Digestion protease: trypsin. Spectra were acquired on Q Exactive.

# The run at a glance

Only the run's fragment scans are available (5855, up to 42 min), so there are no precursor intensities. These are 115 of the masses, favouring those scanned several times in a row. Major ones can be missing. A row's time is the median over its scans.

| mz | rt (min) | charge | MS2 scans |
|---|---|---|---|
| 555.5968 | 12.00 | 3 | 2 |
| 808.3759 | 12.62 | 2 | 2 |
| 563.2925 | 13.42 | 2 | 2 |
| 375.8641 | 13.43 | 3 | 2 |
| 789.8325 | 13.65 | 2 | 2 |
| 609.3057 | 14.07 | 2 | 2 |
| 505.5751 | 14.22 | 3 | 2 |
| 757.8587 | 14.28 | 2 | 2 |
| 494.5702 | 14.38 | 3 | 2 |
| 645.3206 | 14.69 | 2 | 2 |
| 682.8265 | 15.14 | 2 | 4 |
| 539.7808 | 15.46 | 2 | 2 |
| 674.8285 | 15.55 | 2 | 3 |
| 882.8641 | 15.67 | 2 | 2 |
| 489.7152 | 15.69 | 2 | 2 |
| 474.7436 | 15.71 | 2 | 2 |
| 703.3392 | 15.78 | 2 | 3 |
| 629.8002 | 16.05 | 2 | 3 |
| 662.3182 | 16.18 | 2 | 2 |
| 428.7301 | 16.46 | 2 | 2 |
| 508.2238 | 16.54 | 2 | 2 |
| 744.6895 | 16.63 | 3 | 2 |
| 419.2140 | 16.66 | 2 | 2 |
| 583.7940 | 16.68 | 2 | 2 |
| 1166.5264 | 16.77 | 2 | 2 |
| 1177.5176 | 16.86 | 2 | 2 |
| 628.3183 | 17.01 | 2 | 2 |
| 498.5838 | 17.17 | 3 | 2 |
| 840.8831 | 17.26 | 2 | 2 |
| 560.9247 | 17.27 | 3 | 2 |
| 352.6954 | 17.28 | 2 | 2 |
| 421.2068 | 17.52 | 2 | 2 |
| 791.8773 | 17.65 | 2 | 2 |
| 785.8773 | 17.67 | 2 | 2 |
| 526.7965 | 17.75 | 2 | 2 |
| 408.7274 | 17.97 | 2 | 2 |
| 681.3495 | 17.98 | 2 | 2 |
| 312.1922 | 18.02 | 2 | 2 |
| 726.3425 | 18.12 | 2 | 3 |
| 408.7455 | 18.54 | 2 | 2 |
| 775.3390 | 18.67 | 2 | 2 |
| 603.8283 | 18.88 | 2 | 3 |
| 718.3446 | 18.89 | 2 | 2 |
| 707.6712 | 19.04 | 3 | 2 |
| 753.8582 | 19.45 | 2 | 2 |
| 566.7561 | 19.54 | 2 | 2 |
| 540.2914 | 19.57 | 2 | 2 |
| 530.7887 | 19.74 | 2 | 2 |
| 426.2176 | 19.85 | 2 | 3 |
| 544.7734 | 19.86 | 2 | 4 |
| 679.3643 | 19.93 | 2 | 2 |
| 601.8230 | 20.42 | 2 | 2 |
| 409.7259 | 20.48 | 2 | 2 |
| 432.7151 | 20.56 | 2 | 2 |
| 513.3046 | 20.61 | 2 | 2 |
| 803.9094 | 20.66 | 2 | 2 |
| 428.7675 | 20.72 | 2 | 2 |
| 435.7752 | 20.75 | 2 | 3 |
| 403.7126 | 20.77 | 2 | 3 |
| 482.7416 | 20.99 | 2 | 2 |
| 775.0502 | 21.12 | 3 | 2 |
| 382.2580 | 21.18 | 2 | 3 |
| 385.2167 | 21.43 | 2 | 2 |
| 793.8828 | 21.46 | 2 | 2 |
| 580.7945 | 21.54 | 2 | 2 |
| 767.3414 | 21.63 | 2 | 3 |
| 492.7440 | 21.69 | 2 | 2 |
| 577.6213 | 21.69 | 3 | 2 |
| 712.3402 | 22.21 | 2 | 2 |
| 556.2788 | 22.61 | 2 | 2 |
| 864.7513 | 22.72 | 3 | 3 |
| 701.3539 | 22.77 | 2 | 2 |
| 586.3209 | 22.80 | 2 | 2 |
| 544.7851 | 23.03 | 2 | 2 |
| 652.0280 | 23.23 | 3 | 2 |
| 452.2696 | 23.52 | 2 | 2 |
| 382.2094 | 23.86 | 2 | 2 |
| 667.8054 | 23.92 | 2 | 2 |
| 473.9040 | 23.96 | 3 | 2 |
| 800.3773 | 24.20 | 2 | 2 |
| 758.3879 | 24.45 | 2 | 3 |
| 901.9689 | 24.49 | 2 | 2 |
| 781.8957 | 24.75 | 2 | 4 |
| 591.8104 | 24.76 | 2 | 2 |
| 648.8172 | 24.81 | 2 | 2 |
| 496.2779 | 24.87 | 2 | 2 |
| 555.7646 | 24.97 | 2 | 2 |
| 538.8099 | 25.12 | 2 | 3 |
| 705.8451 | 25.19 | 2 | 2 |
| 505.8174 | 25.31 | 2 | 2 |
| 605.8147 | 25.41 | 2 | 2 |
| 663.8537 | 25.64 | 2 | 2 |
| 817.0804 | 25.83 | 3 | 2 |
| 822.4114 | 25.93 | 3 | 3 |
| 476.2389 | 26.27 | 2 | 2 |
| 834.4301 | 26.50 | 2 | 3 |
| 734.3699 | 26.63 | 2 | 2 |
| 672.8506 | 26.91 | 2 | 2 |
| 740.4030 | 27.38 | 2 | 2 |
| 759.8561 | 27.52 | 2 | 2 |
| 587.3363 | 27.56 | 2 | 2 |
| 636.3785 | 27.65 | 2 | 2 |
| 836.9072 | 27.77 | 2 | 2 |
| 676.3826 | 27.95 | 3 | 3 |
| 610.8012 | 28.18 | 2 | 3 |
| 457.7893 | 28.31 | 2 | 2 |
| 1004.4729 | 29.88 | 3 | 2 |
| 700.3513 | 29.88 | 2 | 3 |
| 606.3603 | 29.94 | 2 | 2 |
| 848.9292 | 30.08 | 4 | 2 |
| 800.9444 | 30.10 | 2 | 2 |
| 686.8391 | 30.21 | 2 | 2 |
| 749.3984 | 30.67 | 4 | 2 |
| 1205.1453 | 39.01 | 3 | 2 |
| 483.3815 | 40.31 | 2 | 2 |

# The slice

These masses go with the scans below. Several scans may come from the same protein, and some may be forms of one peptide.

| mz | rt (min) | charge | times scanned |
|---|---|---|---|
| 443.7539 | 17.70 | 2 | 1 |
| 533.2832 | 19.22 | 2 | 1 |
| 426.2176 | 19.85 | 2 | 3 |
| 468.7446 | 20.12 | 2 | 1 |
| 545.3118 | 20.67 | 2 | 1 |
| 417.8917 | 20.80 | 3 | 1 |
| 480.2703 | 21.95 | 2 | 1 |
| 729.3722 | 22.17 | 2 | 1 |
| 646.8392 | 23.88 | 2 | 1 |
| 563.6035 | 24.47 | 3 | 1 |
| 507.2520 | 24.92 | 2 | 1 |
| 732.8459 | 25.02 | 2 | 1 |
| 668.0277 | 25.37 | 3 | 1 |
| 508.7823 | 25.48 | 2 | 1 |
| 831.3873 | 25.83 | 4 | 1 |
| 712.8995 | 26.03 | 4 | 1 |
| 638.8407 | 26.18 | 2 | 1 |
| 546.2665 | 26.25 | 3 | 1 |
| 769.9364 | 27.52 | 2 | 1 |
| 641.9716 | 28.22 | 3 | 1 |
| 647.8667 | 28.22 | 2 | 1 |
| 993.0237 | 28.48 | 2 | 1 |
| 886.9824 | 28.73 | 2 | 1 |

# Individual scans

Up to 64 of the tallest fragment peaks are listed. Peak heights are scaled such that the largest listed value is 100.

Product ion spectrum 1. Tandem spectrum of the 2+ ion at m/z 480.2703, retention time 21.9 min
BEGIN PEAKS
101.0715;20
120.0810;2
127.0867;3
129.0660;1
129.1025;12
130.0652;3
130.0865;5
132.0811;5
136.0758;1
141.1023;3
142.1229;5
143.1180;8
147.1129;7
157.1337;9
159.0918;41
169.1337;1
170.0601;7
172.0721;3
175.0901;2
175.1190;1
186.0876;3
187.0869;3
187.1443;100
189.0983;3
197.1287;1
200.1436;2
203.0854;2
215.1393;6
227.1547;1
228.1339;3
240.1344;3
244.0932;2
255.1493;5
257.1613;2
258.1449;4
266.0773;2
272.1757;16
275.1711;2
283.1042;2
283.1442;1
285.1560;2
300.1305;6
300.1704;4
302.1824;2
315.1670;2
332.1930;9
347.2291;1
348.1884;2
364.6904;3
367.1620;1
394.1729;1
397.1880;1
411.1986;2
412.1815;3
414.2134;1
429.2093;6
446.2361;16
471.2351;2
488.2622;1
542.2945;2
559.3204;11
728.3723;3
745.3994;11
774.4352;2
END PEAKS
Shortlist:
1) TLWINGQK: 0.99
Fragment matches:
- Imm-Q, 101.0715
- y1-H2O, 129.1025
- y1-NH3, 130.0865
- y1, 147.1129
- Imm-W, 159.0918
- int NG, 172.0721
- int GQ, 186.0876
- a2, 187.1443
- b2-H2O, 197.1287
- b2, 215.1393
- int IN, 228.1339
- y2-H2O, 257.1613
- y2-NH3, 258.1449
- int LW-CO, 272.1757
- y2, 275.1711
- int ING, 285.1560
- int NGQ, 300.1305
- int LW, 300.1704
- y3-NH3, 315.1670
- y3, 332.1930
- y6-NH3++, 364.6904
- int WIN, 414.2134
- y4-NH3, 429.2093
- y4, 446.2361
- int WING, 471.2351
- y5-NH3, 542.2945
- y5, 559.3204
- y6-NH3, 728.3723
- y6, 745.3994

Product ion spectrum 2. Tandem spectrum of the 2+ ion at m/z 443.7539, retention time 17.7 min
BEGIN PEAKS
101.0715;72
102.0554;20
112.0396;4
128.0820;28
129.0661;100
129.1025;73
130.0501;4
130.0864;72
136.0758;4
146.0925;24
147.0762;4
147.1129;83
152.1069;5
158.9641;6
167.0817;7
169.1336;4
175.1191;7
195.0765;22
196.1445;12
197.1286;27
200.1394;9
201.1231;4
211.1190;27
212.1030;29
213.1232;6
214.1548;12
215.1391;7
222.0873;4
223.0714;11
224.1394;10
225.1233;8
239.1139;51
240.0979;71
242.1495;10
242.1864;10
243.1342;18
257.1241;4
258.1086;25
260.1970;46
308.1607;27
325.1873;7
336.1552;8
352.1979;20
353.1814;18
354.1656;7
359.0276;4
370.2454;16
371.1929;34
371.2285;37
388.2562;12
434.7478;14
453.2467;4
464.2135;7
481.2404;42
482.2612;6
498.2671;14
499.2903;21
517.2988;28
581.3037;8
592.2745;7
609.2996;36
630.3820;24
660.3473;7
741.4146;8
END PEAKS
Shortlist:
1) QQLEQLK: 0.99
Fragment matches:
- a1, 101.0715
- Imm-E, 102.0554
- y1-H2O, 129.1025
- y1-NH3, 130.0864
- y1, 147.1129
- int QL-CO, 214.1548
- int LE-CO, 215.1391
- int LE-H2O, 225.1233
- b2-H2O, 239.1139
- b2-NH3, 240.0979
- int QL, 242.1495
- y2-H2O, 242.1864
- int LE, 243.1342
- b2, 257.1241
- int EQ, 258.1086
- y2, 260.1970
- b3-H2O, 352.1979
- b3-NH3, 353.1814
- y3-H2O, 370.2454
- int QLE, 371.1929
- y3-NH3, 371.2285
- y3, 388.2562
- precursor-H2O++, 434.7478
- b4-H2O, 481.2404
- y4-H2O, 499.2903
- y4, 517.2988
- b5-H2O, 609.2996
- y5, 630.3820
- y6-NH3, 741.4146

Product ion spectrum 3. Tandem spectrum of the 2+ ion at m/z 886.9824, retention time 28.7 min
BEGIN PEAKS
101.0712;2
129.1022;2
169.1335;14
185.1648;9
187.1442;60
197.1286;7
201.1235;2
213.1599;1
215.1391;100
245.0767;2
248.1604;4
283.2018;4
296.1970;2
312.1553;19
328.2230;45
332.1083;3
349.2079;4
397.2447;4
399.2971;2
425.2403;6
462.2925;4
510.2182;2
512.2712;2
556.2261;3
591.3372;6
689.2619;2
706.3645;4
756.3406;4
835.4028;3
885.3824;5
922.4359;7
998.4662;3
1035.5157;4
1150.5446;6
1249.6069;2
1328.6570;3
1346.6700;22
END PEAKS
Shortlist:
1) TILVPVDISEDELTTK: 0.99
Fragment matches:
- y1-H2O, 129.1022
- int LV-CO, 185.1648
- a2, 187.1442
- b2-H2O, 197.1286
- int IS, 201.1235
- int LV, 213.1599
- b2, 215.1391
- int ED, 245.0767
- y2, 248.1604
- int VPV, 296.1970
- int PVD, 312.1553
- b3, 328.2230
- int SED, 332.1083
- y3, 349.2079
- int PVDI, 425.2403
- y4, 462.2925
- int PVDIS, 512.2712
- y5, 591.3372
- y6, 706.3645
- y7, 835.4028
- y8, 922.4359
- y9, 1035.5157
- y10, 1150.5446
- y11, 1249.6069
- y12-H2O, 1328.6570
- y12, 1346.6700

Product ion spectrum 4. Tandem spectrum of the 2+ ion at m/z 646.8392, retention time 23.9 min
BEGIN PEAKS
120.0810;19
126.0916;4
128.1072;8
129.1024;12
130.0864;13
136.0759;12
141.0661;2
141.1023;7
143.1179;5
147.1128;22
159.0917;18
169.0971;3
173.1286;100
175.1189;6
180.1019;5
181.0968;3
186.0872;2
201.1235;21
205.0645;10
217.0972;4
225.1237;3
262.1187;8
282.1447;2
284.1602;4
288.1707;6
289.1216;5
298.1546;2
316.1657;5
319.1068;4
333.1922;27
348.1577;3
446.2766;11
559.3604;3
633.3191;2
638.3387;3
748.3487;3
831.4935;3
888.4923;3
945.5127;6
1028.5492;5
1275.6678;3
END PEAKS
Shortlist:
1) SIM[Oxidation]GNQSLLWK: 0.99
Fragment matches:
- y1-H2O, 129.1024
- y1-NH3, 130.0864
- y1, 147.1128
- Imm-W, 159.0917
- a2, 173.1286
- b2, 201.1235
- int M[Oxidation]G, 205.0645
- b3-CH4SO, 284.1602
- y2-NH3, 316.1657
- int M[Oxidation]GN, 319.1068
- y2, 333.1922
- b3, 348.1577
- y3, 446.2766
- y4, 559.3604
- y7, 888.4923
- y8, 945.5127
- y9-CH4SO, 1028.5492

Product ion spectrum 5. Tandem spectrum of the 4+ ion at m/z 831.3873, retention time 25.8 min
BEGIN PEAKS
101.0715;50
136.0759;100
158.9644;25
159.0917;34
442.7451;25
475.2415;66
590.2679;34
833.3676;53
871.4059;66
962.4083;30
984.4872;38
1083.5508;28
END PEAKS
Shortlist:
1) YQSHGVAQIVSNGSQLSQGYQQEGWDWNR: 0.90
Fragment matches:
- Imm-Q, 101.0715
- Imm-Y, 136.0759
- Imm-W, 159.0917
- y3, 475.2415
- y4, 590.2679
- y6, 833.3676
- b8, 871.4059
- y7, 962.4083
- b9, 984.4872
- b10, 1083.5508

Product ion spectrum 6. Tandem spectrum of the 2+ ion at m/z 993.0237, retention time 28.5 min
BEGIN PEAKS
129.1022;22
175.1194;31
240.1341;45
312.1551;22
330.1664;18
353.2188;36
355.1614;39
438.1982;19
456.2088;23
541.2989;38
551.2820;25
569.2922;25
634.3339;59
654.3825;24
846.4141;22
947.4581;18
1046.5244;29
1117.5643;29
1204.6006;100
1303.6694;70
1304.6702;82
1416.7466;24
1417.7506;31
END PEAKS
Shortlist:
1) [Gln->pyro-Glu]-QKDTLIVSAVTPDLNMTR: 0.99
Fragment matches:
- y1, 175.1194
- b2, 240.1341
- int DTL-H2O, 312.1551
- int DTL, 330.1664
- b3, 355.1614
- b4-H2O, 438.1982
- b4, 456.2088
- a5, 541.2989
- b5-H2O, 551.2820
- b5, 569.2922
- y5, 634.3339
- y7, 846.4141
- y8, 947.4581
- y9, 1046.5244
- y10, 1117.5643
- y11, 1204.6006
- y12, 1303.6694
- y12 isotope, 1304.6702
- y13, 1416.7466
- y13 isotope, 1417.7506

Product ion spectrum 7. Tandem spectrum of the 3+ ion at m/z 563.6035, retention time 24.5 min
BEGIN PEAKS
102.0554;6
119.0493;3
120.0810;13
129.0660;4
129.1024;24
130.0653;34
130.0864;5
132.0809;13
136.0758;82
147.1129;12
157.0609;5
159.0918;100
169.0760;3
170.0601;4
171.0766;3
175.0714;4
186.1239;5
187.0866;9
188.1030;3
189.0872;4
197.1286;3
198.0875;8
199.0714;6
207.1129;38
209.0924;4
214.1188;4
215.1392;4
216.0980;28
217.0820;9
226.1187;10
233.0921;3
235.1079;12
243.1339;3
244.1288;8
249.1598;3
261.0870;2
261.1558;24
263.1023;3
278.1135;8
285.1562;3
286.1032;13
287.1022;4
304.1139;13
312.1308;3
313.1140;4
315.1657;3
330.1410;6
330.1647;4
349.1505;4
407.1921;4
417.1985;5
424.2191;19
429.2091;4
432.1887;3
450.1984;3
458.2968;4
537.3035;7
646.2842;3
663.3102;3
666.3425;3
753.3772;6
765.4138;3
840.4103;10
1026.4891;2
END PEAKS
Shortlist:
1) AYNTNVWSSEIYNK: 0.99
Fragment matches:
- Imm-E, 102.0554
- y1-H2O, 129.1024
- y1-NH3, 130.0864
- Imm-Y, 136.0758
- y1, 147.1129
- int SS-H2O, 157.0609
- Imm-W, 159.0918
- int SS, 175.0714
- int NV-CO, 186.1239
- int NT-CO, 188.1030
- int SE-CO, 189.0872
- int NT-H2O, 198.0875
- int SE-H2O, 199.0714
- a2, 207.1129
- int NV, 214.1188
- int EI-CO, 215.1392
- int NT, 216.0980
- int SE, 217.0820
- b2, 235.1079
- int EI, 243.1339
- y2-NH3, 244.1288
- y2, 261.1558
- int YN, 278.1135
- int SSE-H2O, 286.1032
- int SSE, 304.1139
- int NTN-H2O, 312.1308
- int TNV, 315.1657
- int NTN, 330.1410
- int SEI, 330.1647
- b3, 349.1505
- y3-NH3, 407.1921
- int SSEI, 417.1985
- y3, 424.2191
- int NTNV, 429.2091
- b4-H2O, 432.1887
- b4, 450.1984
- y4, 537.3035
- b6-NH3, 646.2842
- b6, 663.3102
- y5, 666.3425
- y6, 753.3772
- y7, 840.4103
- y8, 1026.4891

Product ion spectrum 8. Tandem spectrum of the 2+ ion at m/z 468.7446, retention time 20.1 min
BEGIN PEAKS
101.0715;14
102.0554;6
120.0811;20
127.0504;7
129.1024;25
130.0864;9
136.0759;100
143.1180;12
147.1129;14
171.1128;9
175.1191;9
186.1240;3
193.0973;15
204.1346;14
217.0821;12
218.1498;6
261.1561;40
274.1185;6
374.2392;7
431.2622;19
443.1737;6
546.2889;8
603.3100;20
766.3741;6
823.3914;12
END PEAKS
Shortlist:
1) LGYGDGLGGK: 0.99
Fragment matches:
- y1-H2O, 129.1024
- y1-NH3, 130.0864
- Imm-Y, 136.0759
- a2, 143.1180
- y1, 147.1129
- b2, 171.1128
- y2-H2O, 186.1240
- y2, 204.1346
- y3, 261.1561
- y4, 374.2392
- y5, 431.2622
- y6, 546.2889
- y7, 603.3100
- y8, 766.3741
- y9, 823.3914

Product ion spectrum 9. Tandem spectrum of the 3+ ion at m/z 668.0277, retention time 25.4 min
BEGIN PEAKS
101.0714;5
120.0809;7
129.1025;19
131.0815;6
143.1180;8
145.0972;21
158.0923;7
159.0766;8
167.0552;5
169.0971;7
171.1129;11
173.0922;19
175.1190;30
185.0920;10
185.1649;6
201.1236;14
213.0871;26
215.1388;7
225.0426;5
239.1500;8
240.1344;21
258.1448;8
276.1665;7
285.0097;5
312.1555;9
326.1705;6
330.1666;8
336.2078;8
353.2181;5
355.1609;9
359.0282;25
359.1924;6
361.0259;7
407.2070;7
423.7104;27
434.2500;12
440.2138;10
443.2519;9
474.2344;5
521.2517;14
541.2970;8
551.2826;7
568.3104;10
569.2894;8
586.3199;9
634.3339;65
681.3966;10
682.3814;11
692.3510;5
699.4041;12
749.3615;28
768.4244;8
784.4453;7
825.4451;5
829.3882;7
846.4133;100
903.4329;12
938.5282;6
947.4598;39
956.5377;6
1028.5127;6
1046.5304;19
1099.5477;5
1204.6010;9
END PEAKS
Against scan 6, the neutral mass is about 17.03 Da heavier. Recurring here: scan 6's y1, y5, y7, y8, y9 and y11. Moved by the same mass: that scan's b5 to 586.3199.
Shortlist:
1) QKDTLIVSAVTPDLNMTR: 0.99
Fragment matches:
- a1, 101.0714
- b2-H2O++, 120.0809
- int SA-CO, 131.0815
- int AV-CO, 143.1180
- y1-NH3, 158.0923
- int SA, 159.0766
- int AV, 171.1129
- y1, 175.1190
- int PD-CO, 185.0920
- int VT, 201.1236
- int PD, 213.0871
- int TL, 215.1388
- b2-H2O, 239.1500
- b2-NH3, 240.1344
- int VSA, 258.1448
- y2, 276.1665
- int DTL-H2O, 312.1555
- int PDL, 326.1705
- int DTL, 330.1666
- b3-NH3, 355.1609
- int SAVT, 359.1924
- y3, 407.2070
- y7++, 423.7104
- b8-H2O++, 434.2500
- int PDLN, 440.2138
- b8++, 443.2519
- y8++, 474.2344
- y4, 521.2517
- b5-H2O, 568.3104
- b5-NH3, 569.2894
- b5, 586.3199
- y5, 634.3339
- b6-H2O, 681.3966
- b6-NH3, 682.3814
- b6, 699.4041
- y6, 749.3615
- y7-NH3, 829.3882
- y7, 846.4133
- b9-H2O, 938.5282
- y8, 947.4598
- b9, 956.5377
- y9-H2O, 1028.5127
- y9, 1046.5304
- y10-H2O, 1099.5477
- y11, 1204.6010

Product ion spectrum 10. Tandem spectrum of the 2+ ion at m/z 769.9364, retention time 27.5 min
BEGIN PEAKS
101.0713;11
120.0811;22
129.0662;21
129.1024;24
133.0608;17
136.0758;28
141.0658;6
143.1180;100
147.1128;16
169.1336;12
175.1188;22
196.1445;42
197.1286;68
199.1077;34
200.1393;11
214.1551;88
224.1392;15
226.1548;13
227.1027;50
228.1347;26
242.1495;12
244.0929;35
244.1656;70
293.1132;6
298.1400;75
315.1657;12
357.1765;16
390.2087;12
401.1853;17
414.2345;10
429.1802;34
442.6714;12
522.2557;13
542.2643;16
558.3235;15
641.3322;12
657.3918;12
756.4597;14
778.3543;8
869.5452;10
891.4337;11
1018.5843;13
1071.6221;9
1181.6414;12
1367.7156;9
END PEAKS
Shortlist:
1) QLPEAMIVVTGGVPK: 0.99
Fragment matches:
- a1, 101.0713
- y1-H2O, 129.1024
- y1, 147.1128
- a2, 214.1551
- b2-H2O, 224.1392
- y2-H2O, 226.1548
- b2, 242.1495
- y2, 244.1656
- int PEA, 298.1400
- int VTGG, 315.1657
- int PEAM, 429.1802
- b5-NH3, 522.2557
- int PEAMI, 542.2643
- y6, 558.3235
- int PEAMIV, 641.3322
- y7, 657.3918
- y8, 756.4597
- y9, 869.5452
- y11, 1071.6221

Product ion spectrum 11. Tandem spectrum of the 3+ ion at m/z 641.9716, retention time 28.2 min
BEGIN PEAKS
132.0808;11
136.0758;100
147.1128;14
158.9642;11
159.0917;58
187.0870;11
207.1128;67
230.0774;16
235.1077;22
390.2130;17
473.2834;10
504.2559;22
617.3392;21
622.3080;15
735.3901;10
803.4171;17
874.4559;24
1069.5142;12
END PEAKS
Shortlist:
1) AYNDGQSNTVAWLNGWK: 0.90
Fragment matches:
- Imm-Y, 136.0758
- y1, 147.1128
- Imm-W, 159.0917
- a2, 207.1128
- int ND, 230.0774
- b2, 235.1077
- y3, 390.2130
- y4, 504.2559
- y5, 617.3392
- y6, 803.4171
- y7, 874.4559

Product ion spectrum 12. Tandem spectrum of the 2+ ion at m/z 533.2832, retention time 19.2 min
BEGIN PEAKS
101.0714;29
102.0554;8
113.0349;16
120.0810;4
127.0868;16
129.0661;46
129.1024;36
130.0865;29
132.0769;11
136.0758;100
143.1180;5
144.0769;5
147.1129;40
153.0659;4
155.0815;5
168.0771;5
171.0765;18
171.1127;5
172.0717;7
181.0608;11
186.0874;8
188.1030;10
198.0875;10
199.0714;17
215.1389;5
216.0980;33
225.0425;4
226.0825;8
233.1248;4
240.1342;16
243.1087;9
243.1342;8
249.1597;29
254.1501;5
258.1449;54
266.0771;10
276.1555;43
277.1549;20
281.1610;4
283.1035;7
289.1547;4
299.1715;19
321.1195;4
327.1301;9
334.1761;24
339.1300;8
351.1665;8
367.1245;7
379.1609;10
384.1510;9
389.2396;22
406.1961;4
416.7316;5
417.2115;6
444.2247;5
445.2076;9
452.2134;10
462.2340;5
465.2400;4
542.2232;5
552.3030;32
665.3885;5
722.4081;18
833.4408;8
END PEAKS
Shortlist:
1) TNQGIYIEK: 0.99
Fragment matches:
- Imm-Q, 101.0714
- Imm-E, 102.0554
- y1-H2O, 129.1024
- y1-NH3, 130.0865
- Imm-Y, 136.0758
- int GI-CO, 143.1180
- y1, 147.1129
- int GI, 171.1127
- int QG, 186.0874
- a2, 188.1030
- b2-H2O, 198.0875
- b2-NH3, 199.0714
- int IE-CO, 215.1389
- b2, 216.0980
- int NQ, 243.1087
- int IE, 243.1342
- int IY-CO, 249.1597
- y2-H2O, 258.1449
- y2, 276.1555
- int IY, 277.1549
- int QGI, 299.1715
- b3-NH3, 327.1301
- int GIY, 334.1761
- b4-NH3, 384.1510
- y3, 389.2396
- int YIE, 406.1961
- y7-H2O++, 416.7316
- int QGIY, 462.2340
- y4, 552.3030
- y5, 665.3885
- y6, 722.4081
- y7-NH3, 833.4408

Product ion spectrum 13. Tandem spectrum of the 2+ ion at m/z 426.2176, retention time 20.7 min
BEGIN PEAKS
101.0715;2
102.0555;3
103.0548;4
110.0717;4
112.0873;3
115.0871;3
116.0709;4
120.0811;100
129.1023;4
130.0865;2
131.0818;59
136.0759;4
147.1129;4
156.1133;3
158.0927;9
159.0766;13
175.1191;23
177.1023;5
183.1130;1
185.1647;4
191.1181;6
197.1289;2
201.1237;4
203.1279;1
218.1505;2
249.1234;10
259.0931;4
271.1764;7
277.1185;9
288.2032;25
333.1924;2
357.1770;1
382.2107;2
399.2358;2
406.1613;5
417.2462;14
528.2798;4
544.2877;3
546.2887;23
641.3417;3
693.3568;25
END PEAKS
Shortlist:
1) SAFEELR: 0.99
Fragment matches:
- Imm-E, 102.0555
- Imm-R-NH3, 112.0873
- Imm-F, 120.0811
- a2, 131.0818
- y1-NH3, 158.0927
- b2, 159.0766
- y1, 175.1191
- int FE-CO, 249.1234
- int EE, 259.0931
- y2-NH3, 271.1764
- int FE, 277.1185
- y2, 288.2032
- y3-H2O, 399.2358
- int FEE, 406.1613
- y3, 417.2462
- y4-H2O, 528.2798
- y4, 546.2887
- y5, 693.3568

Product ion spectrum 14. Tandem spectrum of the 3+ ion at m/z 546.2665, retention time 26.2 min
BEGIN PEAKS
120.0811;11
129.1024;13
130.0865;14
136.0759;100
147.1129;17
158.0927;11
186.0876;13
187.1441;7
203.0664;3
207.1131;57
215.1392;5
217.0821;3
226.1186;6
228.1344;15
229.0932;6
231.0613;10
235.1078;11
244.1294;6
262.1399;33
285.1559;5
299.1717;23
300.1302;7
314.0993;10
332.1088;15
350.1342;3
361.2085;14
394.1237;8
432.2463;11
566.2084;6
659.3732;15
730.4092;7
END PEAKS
Shortlist:
1) AYDDTLNNALNAVDK: 0.99
Fragment matches:
- y1-H2O, 129.1024
- y1-NH3, 130.0865
- Imm-Y, 136.0759
- y1, 147.1129
- int NA-CO, 158.0927
- int NA, 186.0876
- int TL-CO, 187.1441
- int DD-CO, 203.0664
- a2, 207.1131
- int TL, 215.1392
- int DT, 217.0821
- int LN, 228.1344
- int NN, 229.0932
- int DD, 231.0613
- b2, 235.1078
- y2-H2O, 244.1294
- y2, 262.1399
- int NAV, 285.1559
- int NAL, 299.1717
- int NNA, 300.1302
- int DDT-H2O, 314.0993
- int DDT, 332.1088
- b3, 350.1342
- y3, 361.2085
- int YDD, 394.1237
- y4, 432.2463
- b5, 566.2084
- y6, 659.3732
- y7, 730.4092

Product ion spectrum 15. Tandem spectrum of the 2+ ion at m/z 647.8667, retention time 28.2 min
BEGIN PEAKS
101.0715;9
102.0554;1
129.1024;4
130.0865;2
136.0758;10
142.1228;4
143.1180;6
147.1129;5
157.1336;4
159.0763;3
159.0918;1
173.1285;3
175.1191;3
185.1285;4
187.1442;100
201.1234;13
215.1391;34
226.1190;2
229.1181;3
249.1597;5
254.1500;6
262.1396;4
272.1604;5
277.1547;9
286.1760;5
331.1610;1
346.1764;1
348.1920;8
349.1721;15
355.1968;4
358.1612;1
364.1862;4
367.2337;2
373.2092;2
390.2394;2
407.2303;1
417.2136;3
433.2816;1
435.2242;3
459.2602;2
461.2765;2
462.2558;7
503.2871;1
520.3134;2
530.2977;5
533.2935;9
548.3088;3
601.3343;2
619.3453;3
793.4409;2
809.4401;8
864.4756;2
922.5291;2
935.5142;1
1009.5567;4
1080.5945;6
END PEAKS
Shortlist:
1) TLASIYLAISDK: 0.99
Fragment matches:
- y1-H2O, 129.1024
- y1-NH3, 130.0865
- Imm-Y, 136.0758
- y1, 147.1129
- int LA-CO, 157.1336
- int AS, 159.0763
- int SI-CO, 173.1285
- int LA, 185.1285
- a2, 187.1442
- int SI, 201.1234
- b2, 215.1391
- int IY-CO, 249.1597
- int LAS-H2O, 254.1500
- y2, 262.1396
- int LAS, 272.1604
- int IY, 277.1547
- b3, 286.1760
- y3-H2O, 331.1610
- int SIY-H2O, 346.1764
- int YLA, 348.1920
- y3, 349.1721
- b4-H2O, 355.1968
- int SIY, 364.1862
- b4, 373.2092
- int IYL, 390.2394
- int ASIY, 435.2242
- int IYLA, 461.2765
- y4, 462.2558
- y5, 533.2935
- y7, 809.4401
- y8, 922.5291
- y9, 1009.5567
- y10, 1080.5945

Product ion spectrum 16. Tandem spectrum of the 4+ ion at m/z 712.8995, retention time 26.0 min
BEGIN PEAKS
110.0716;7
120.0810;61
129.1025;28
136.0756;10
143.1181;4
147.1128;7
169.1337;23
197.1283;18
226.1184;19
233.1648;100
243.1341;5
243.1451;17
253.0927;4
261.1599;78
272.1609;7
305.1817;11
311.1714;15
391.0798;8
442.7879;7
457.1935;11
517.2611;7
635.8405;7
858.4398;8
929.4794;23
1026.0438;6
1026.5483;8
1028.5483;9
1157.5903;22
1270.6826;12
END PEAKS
Shortlist:
1) IFVPVNKPAGNGLTGLIEVANARPDGTK: 0.90
Fragment matches:
- Imm-F, 120.0810
- y1-H2O, 129.1025
- y1, 147.1128
- int VP-CO, 169.1337
- int VP, 197.1283
- int PAG, 226.1184
- a2, 233.1648
- int IE, 243.1341
- int NK, 243.1451
- b2, 261.1599
- int GLT, 272.1609
- y3, 305.1817
- int PVN, 311.1714
- y5, 517.2611
- y12++, 635.8405
- y8, 858.4398
- y9, 929.4794
- y21++, 1026.0438
- y21++ isotope, 1026.5483
- y10, 1028.5483
- y11, 1157.5903
- y12, 1270.6826

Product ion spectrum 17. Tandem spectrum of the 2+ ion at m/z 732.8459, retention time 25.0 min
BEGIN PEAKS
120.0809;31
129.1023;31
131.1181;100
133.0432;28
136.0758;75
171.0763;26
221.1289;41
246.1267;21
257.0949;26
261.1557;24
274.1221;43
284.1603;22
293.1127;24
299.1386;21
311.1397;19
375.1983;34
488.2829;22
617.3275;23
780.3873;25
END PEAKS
Shortlist:
1) LC[Carbamidomethyl]TFYYELNNK: 0.99
Fragment matches:
- Imm-F, 120.0809
- y1-H2O, 129.1023
- Imm-C(cam), 133.0432
- Imm-Y, 136.0758
- a2, 246.1267
- y2, 261.1557
- b2, 274.1221
- int YE, 293.1127
- int FY, 311.1397
- y3, 375.1983
- y4, 488.2829
- y5, 617.3275
- y6, 780.3873

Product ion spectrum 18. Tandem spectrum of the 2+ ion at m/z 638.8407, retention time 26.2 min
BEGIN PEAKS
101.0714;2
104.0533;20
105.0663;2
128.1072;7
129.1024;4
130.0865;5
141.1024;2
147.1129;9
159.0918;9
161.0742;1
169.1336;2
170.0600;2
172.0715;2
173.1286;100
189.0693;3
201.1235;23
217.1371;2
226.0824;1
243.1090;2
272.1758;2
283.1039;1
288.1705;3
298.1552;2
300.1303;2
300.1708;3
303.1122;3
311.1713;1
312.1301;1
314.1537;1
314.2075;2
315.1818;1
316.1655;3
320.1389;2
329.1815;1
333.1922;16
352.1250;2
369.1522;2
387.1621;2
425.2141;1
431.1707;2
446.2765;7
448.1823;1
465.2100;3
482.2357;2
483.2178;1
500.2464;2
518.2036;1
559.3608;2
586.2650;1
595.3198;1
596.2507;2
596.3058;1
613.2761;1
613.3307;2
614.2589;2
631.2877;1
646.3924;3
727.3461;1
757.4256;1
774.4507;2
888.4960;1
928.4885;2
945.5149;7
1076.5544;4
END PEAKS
Compared with scan 4, the neutral mass is about 16.00 Da lighter. Shared peaks include scan 4's b2, y1, y2, y3, y4, y7 and y8.
Shortlist:
1) SIMGNQSLLWK: 0.99
Fragment matches:
- Imm-Q, 101.0714
- Imm-M, 104.0533
- y1-H2O, 129.1024
- y1-NH3, 130.0865
- y1, 147.1129
- Imm-W, 159.0918
- int MG-CO, 161.0742
- int GN, 172.0715
- a2, 173.1286
- int MG, 189.0693
- b2, 201.1235
- int NQ, 243.1090
- int LW-CO, 272.1758
- int GNQ, 300.1303
- int LW, 300.1708
- int MGN, 303.1122
- int QSL-H2O, 311.1713
- b3-H2O, 314.1537
- int SLL, 314.2075
- y2-H2O, 315.1818
- y2-NH3, 316.1655
- int QSL, 329.1815
- y2, 333.1922
- int GNQS, 387.1621
- int MGNQ, 431.1707
- y3, 446.2765
- y4, 559.3608
- y10++, 595.3198
- b6-H2O, 613.2761
- b6-NH3, 614.2589
- b6, 631.2877
- y5, 646.3924
- y6-NH3, 757.4256
- y6, 774.4507
- y7, 888.4960
- y8-NH3, 928.4885
- y8, 945.5149
- y9, 1076.5544

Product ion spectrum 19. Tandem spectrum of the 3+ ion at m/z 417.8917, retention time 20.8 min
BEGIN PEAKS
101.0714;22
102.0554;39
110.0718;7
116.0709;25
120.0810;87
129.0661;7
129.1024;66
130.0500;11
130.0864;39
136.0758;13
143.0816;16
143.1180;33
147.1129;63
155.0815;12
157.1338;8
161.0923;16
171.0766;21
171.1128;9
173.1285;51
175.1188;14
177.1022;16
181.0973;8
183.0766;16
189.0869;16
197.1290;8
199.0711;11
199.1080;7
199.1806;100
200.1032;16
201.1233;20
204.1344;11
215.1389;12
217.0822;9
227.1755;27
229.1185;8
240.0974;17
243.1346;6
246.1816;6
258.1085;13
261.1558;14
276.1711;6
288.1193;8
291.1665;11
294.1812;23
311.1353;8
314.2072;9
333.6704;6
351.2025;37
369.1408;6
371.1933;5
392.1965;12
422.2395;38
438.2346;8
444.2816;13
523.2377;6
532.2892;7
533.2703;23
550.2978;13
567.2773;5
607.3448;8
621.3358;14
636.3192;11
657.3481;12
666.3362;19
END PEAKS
Shortlist:
1) LISTSEAQAGFK: 0.99
Fragment matches:
- Imm-Q, 101.0714
- Imm-E, 102.0554
- Imm-F, 120.0810
- y1-H2O, 129.1024
- y1-NH3, 130.0864
- y1, 147.1129
- a2, 199.1806
- b2, 227.1755
- y2-H2O, 276.1711
- int SEA, 288.1193
- y2, 294.1812
- b3, 314.2072
- y3, 351.2025
- y4, 422.2395
- y5-NH3, 533.2703
- y5, 550.2978
- y6, 621.3358

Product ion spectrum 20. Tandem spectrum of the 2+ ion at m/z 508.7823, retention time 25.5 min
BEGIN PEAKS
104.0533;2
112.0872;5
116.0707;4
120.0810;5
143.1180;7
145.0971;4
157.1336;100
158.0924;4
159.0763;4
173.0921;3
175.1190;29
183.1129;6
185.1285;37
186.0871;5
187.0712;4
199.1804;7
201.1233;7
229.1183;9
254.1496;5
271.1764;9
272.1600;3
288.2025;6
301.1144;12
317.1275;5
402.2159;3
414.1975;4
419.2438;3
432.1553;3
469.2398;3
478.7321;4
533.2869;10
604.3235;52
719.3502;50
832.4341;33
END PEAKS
Shortlist:
1) ALLDANMLR: 0.99
Fragment matches:
- Imm-M, 104.0533
- Imm-R-NH3, 112.0872
- a2, 157.1336
- y1-NH3, 158.0924
- int DA-CO, 159.0763
- y1, 175.1190
- b2, 185.1285
- int AN, 186.0871
- int DA, 187.0712
- int LD-CO, 201.1233
- int LD, 229.1183
- y2-NH3, 271.1764
- y2, 288.2025
- int DAN, 301.1144
- int ANM, 317.1275
- y3-NH3, 402.2159
- int LDAN, 414.1975
- y3, 419.2438
- int DANM, 432.1553
- y4, 533.2869
- y5, 604.3235
- y6, 719.3502
- y7, 832.4341

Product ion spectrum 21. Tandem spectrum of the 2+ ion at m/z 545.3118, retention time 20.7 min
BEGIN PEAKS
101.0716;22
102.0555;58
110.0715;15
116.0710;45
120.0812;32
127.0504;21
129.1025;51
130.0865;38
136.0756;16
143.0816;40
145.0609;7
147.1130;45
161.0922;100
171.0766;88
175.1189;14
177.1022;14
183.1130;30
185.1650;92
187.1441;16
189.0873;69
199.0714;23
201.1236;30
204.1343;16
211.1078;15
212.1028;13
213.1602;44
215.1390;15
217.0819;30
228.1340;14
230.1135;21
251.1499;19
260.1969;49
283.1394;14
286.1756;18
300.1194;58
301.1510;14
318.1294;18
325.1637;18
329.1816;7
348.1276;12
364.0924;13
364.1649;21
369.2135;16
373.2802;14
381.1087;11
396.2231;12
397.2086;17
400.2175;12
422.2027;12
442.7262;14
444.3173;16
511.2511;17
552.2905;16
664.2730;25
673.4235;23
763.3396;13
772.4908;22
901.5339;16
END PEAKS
Shortlist:
1) TSEVQTAILK: 0.99
Fragment matches:
- Imm-Q, 101.0716
- Imm-E, 102.0555
- y1-H2O, 129.1025
- y1-NH3, 130.0865
- y1, 147.1130
- a2, 161.0922
- b2-H2O, 171.0766
- b2, 189.0873
- y2, 260.1969
- int QTA-H2O, 283.1394
- int TAI, 286.1756
- b3-H2O, 300.1194
- int QTA, 301.1510
- b3, 318.1294
- int VQT, 329.1816
- y3, 373.2802
- int VQTA, 400.2175
- y4, 444.3173
- y6, 673.4235
- y7, 772.4908
- y8, 901.5339

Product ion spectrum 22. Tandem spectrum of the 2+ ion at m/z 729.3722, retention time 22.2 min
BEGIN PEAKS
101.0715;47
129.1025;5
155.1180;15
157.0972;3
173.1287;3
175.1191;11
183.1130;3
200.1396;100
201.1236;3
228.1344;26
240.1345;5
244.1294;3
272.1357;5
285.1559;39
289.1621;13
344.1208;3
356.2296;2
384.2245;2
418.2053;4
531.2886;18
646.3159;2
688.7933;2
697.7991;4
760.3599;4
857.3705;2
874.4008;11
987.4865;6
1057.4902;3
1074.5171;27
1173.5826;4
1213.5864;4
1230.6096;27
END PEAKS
Shortlist:
1) [Carbamidomethyl]-AVGVSLNNDLENR: 0.70
Fragment matches:
- a1, 101.0715
- int VG-CO, 129.1025
- int VG, 157.0972
- int SL-CO, 173.1287
- y1, 175.1191
- int SL-H2O, 183.1130
- a2, 200.1396
- int SL, 201.1236
- b2, 228.1344
- int GVS, 244.1294
- y2-NH3, 272.1357
- b3, 285.1559
- y2, 289.1621
- int NND, 344.1208
- a4, 356.2296
- b4, 384.2245
- y3, 418.2053
- y4, 531.2886
- y5, 646.3159
- y6, 760.3599
- y7-NH3, 857.3705
- y7, 874.4008
- y8, 987.4865
- y9-NH3, 1057.4902
- y9, 1074.5171
- y10, 1173.5826
- y11-NH3, 1213.5864
- y11, 1230.6096

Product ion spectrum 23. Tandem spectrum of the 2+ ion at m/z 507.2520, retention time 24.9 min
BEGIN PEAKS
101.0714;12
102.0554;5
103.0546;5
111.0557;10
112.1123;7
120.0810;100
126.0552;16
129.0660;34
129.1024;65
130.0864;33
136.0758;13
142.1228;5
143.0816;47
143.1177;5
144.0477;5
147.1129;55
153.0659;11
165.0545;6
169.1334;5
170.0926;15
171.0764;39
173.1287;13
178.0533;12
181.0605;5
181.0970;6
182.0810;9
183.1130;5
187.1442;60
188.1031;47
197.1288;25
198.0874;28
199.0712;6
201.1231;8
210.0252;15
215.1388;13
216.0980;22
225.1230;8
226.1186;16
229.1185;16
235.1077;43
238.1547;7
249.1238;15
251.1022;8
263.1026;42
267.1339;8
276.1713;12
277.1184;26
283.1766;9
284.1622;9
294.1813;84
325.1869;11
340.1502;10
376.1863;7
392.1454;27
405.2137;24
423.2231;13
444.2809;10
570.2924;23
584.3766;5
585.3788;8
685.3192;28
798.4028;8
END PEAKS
Shortlist:
1) NTIDFEFK: 0.99
Fragment matches:
- Imm-E, 102.0554
- Imm-F, 120.0810
- y1-H2O, 129.1024
- y1-NH3, 130.0864
- y1, 147.1129
- a2, 188.1031
- b2-H2O, 198.0874
- b2-NH3, 199.0712
- b2, 216.0980
- y2-H2O, 276.1713
- y2, 294.1813
- int IDF, 376.1863
- int DFE, 392.1454
- y3-H2O, 405.2137
- y3, 423.2231
- y4, 570.2924
- y5, 685.3192
- y6, 798.4028

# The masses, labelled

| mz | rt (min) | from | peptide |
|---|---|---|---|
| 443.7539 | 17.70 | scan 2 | QQLEQLK |
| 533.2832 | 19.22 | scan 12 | TNQGIYIEK |
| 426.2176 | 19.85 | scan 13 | SAFEELR |
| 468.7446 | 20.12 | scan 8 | LGYGDGLGGK |
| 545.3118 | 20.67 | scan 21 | TSEVQTAILK |
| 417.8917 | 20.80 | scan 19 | LISTSEAQAGFK |
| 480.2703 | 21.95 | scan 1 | TLWINGQK |
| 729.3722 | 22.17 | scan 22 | [Carbamidomethyl]-AVGVSLNNDLENR (uncertain) |
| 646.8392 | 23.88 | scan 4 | SIM[Oxidation]GNQSLLWK |
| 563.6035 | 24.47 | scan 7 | AYNTNVWSSEIYNK |
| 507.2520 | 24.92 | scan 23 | NTIDFEFK |
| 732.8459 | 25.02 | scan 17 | LC[Carbamidomethyl]TFYYELNNK |
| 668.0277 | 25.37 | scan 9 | QKDTLIVSAVTPDLNMTR |
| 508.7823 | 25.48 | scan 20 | ALLDANMLR |
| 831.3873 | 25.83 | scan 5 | YQSHGVAQIVSNGSQLSQGYQQEGWDWNR |
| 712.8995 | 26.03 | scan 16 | IFVPVNKPAGNGLTGLIEVANARPDGTK |
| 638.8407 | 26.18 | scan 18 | SIMGNQSLLWK |
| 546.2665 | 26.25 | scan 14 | AYDDTLNNALNAVDK |
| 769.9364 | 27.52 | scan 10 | QLPEAMIVVTGGVPK |
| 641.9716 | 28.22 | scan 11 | AYNDGQSNTVAWLNGWK |
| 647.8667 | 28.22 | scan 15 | TLASIYLAISDK |
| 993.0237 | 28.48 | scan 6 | [Gln->pyro-Glu]-QKDTLIVSAVTPDLNMTR |
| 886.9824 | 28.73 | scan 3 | TILVPVDISEDELTTK |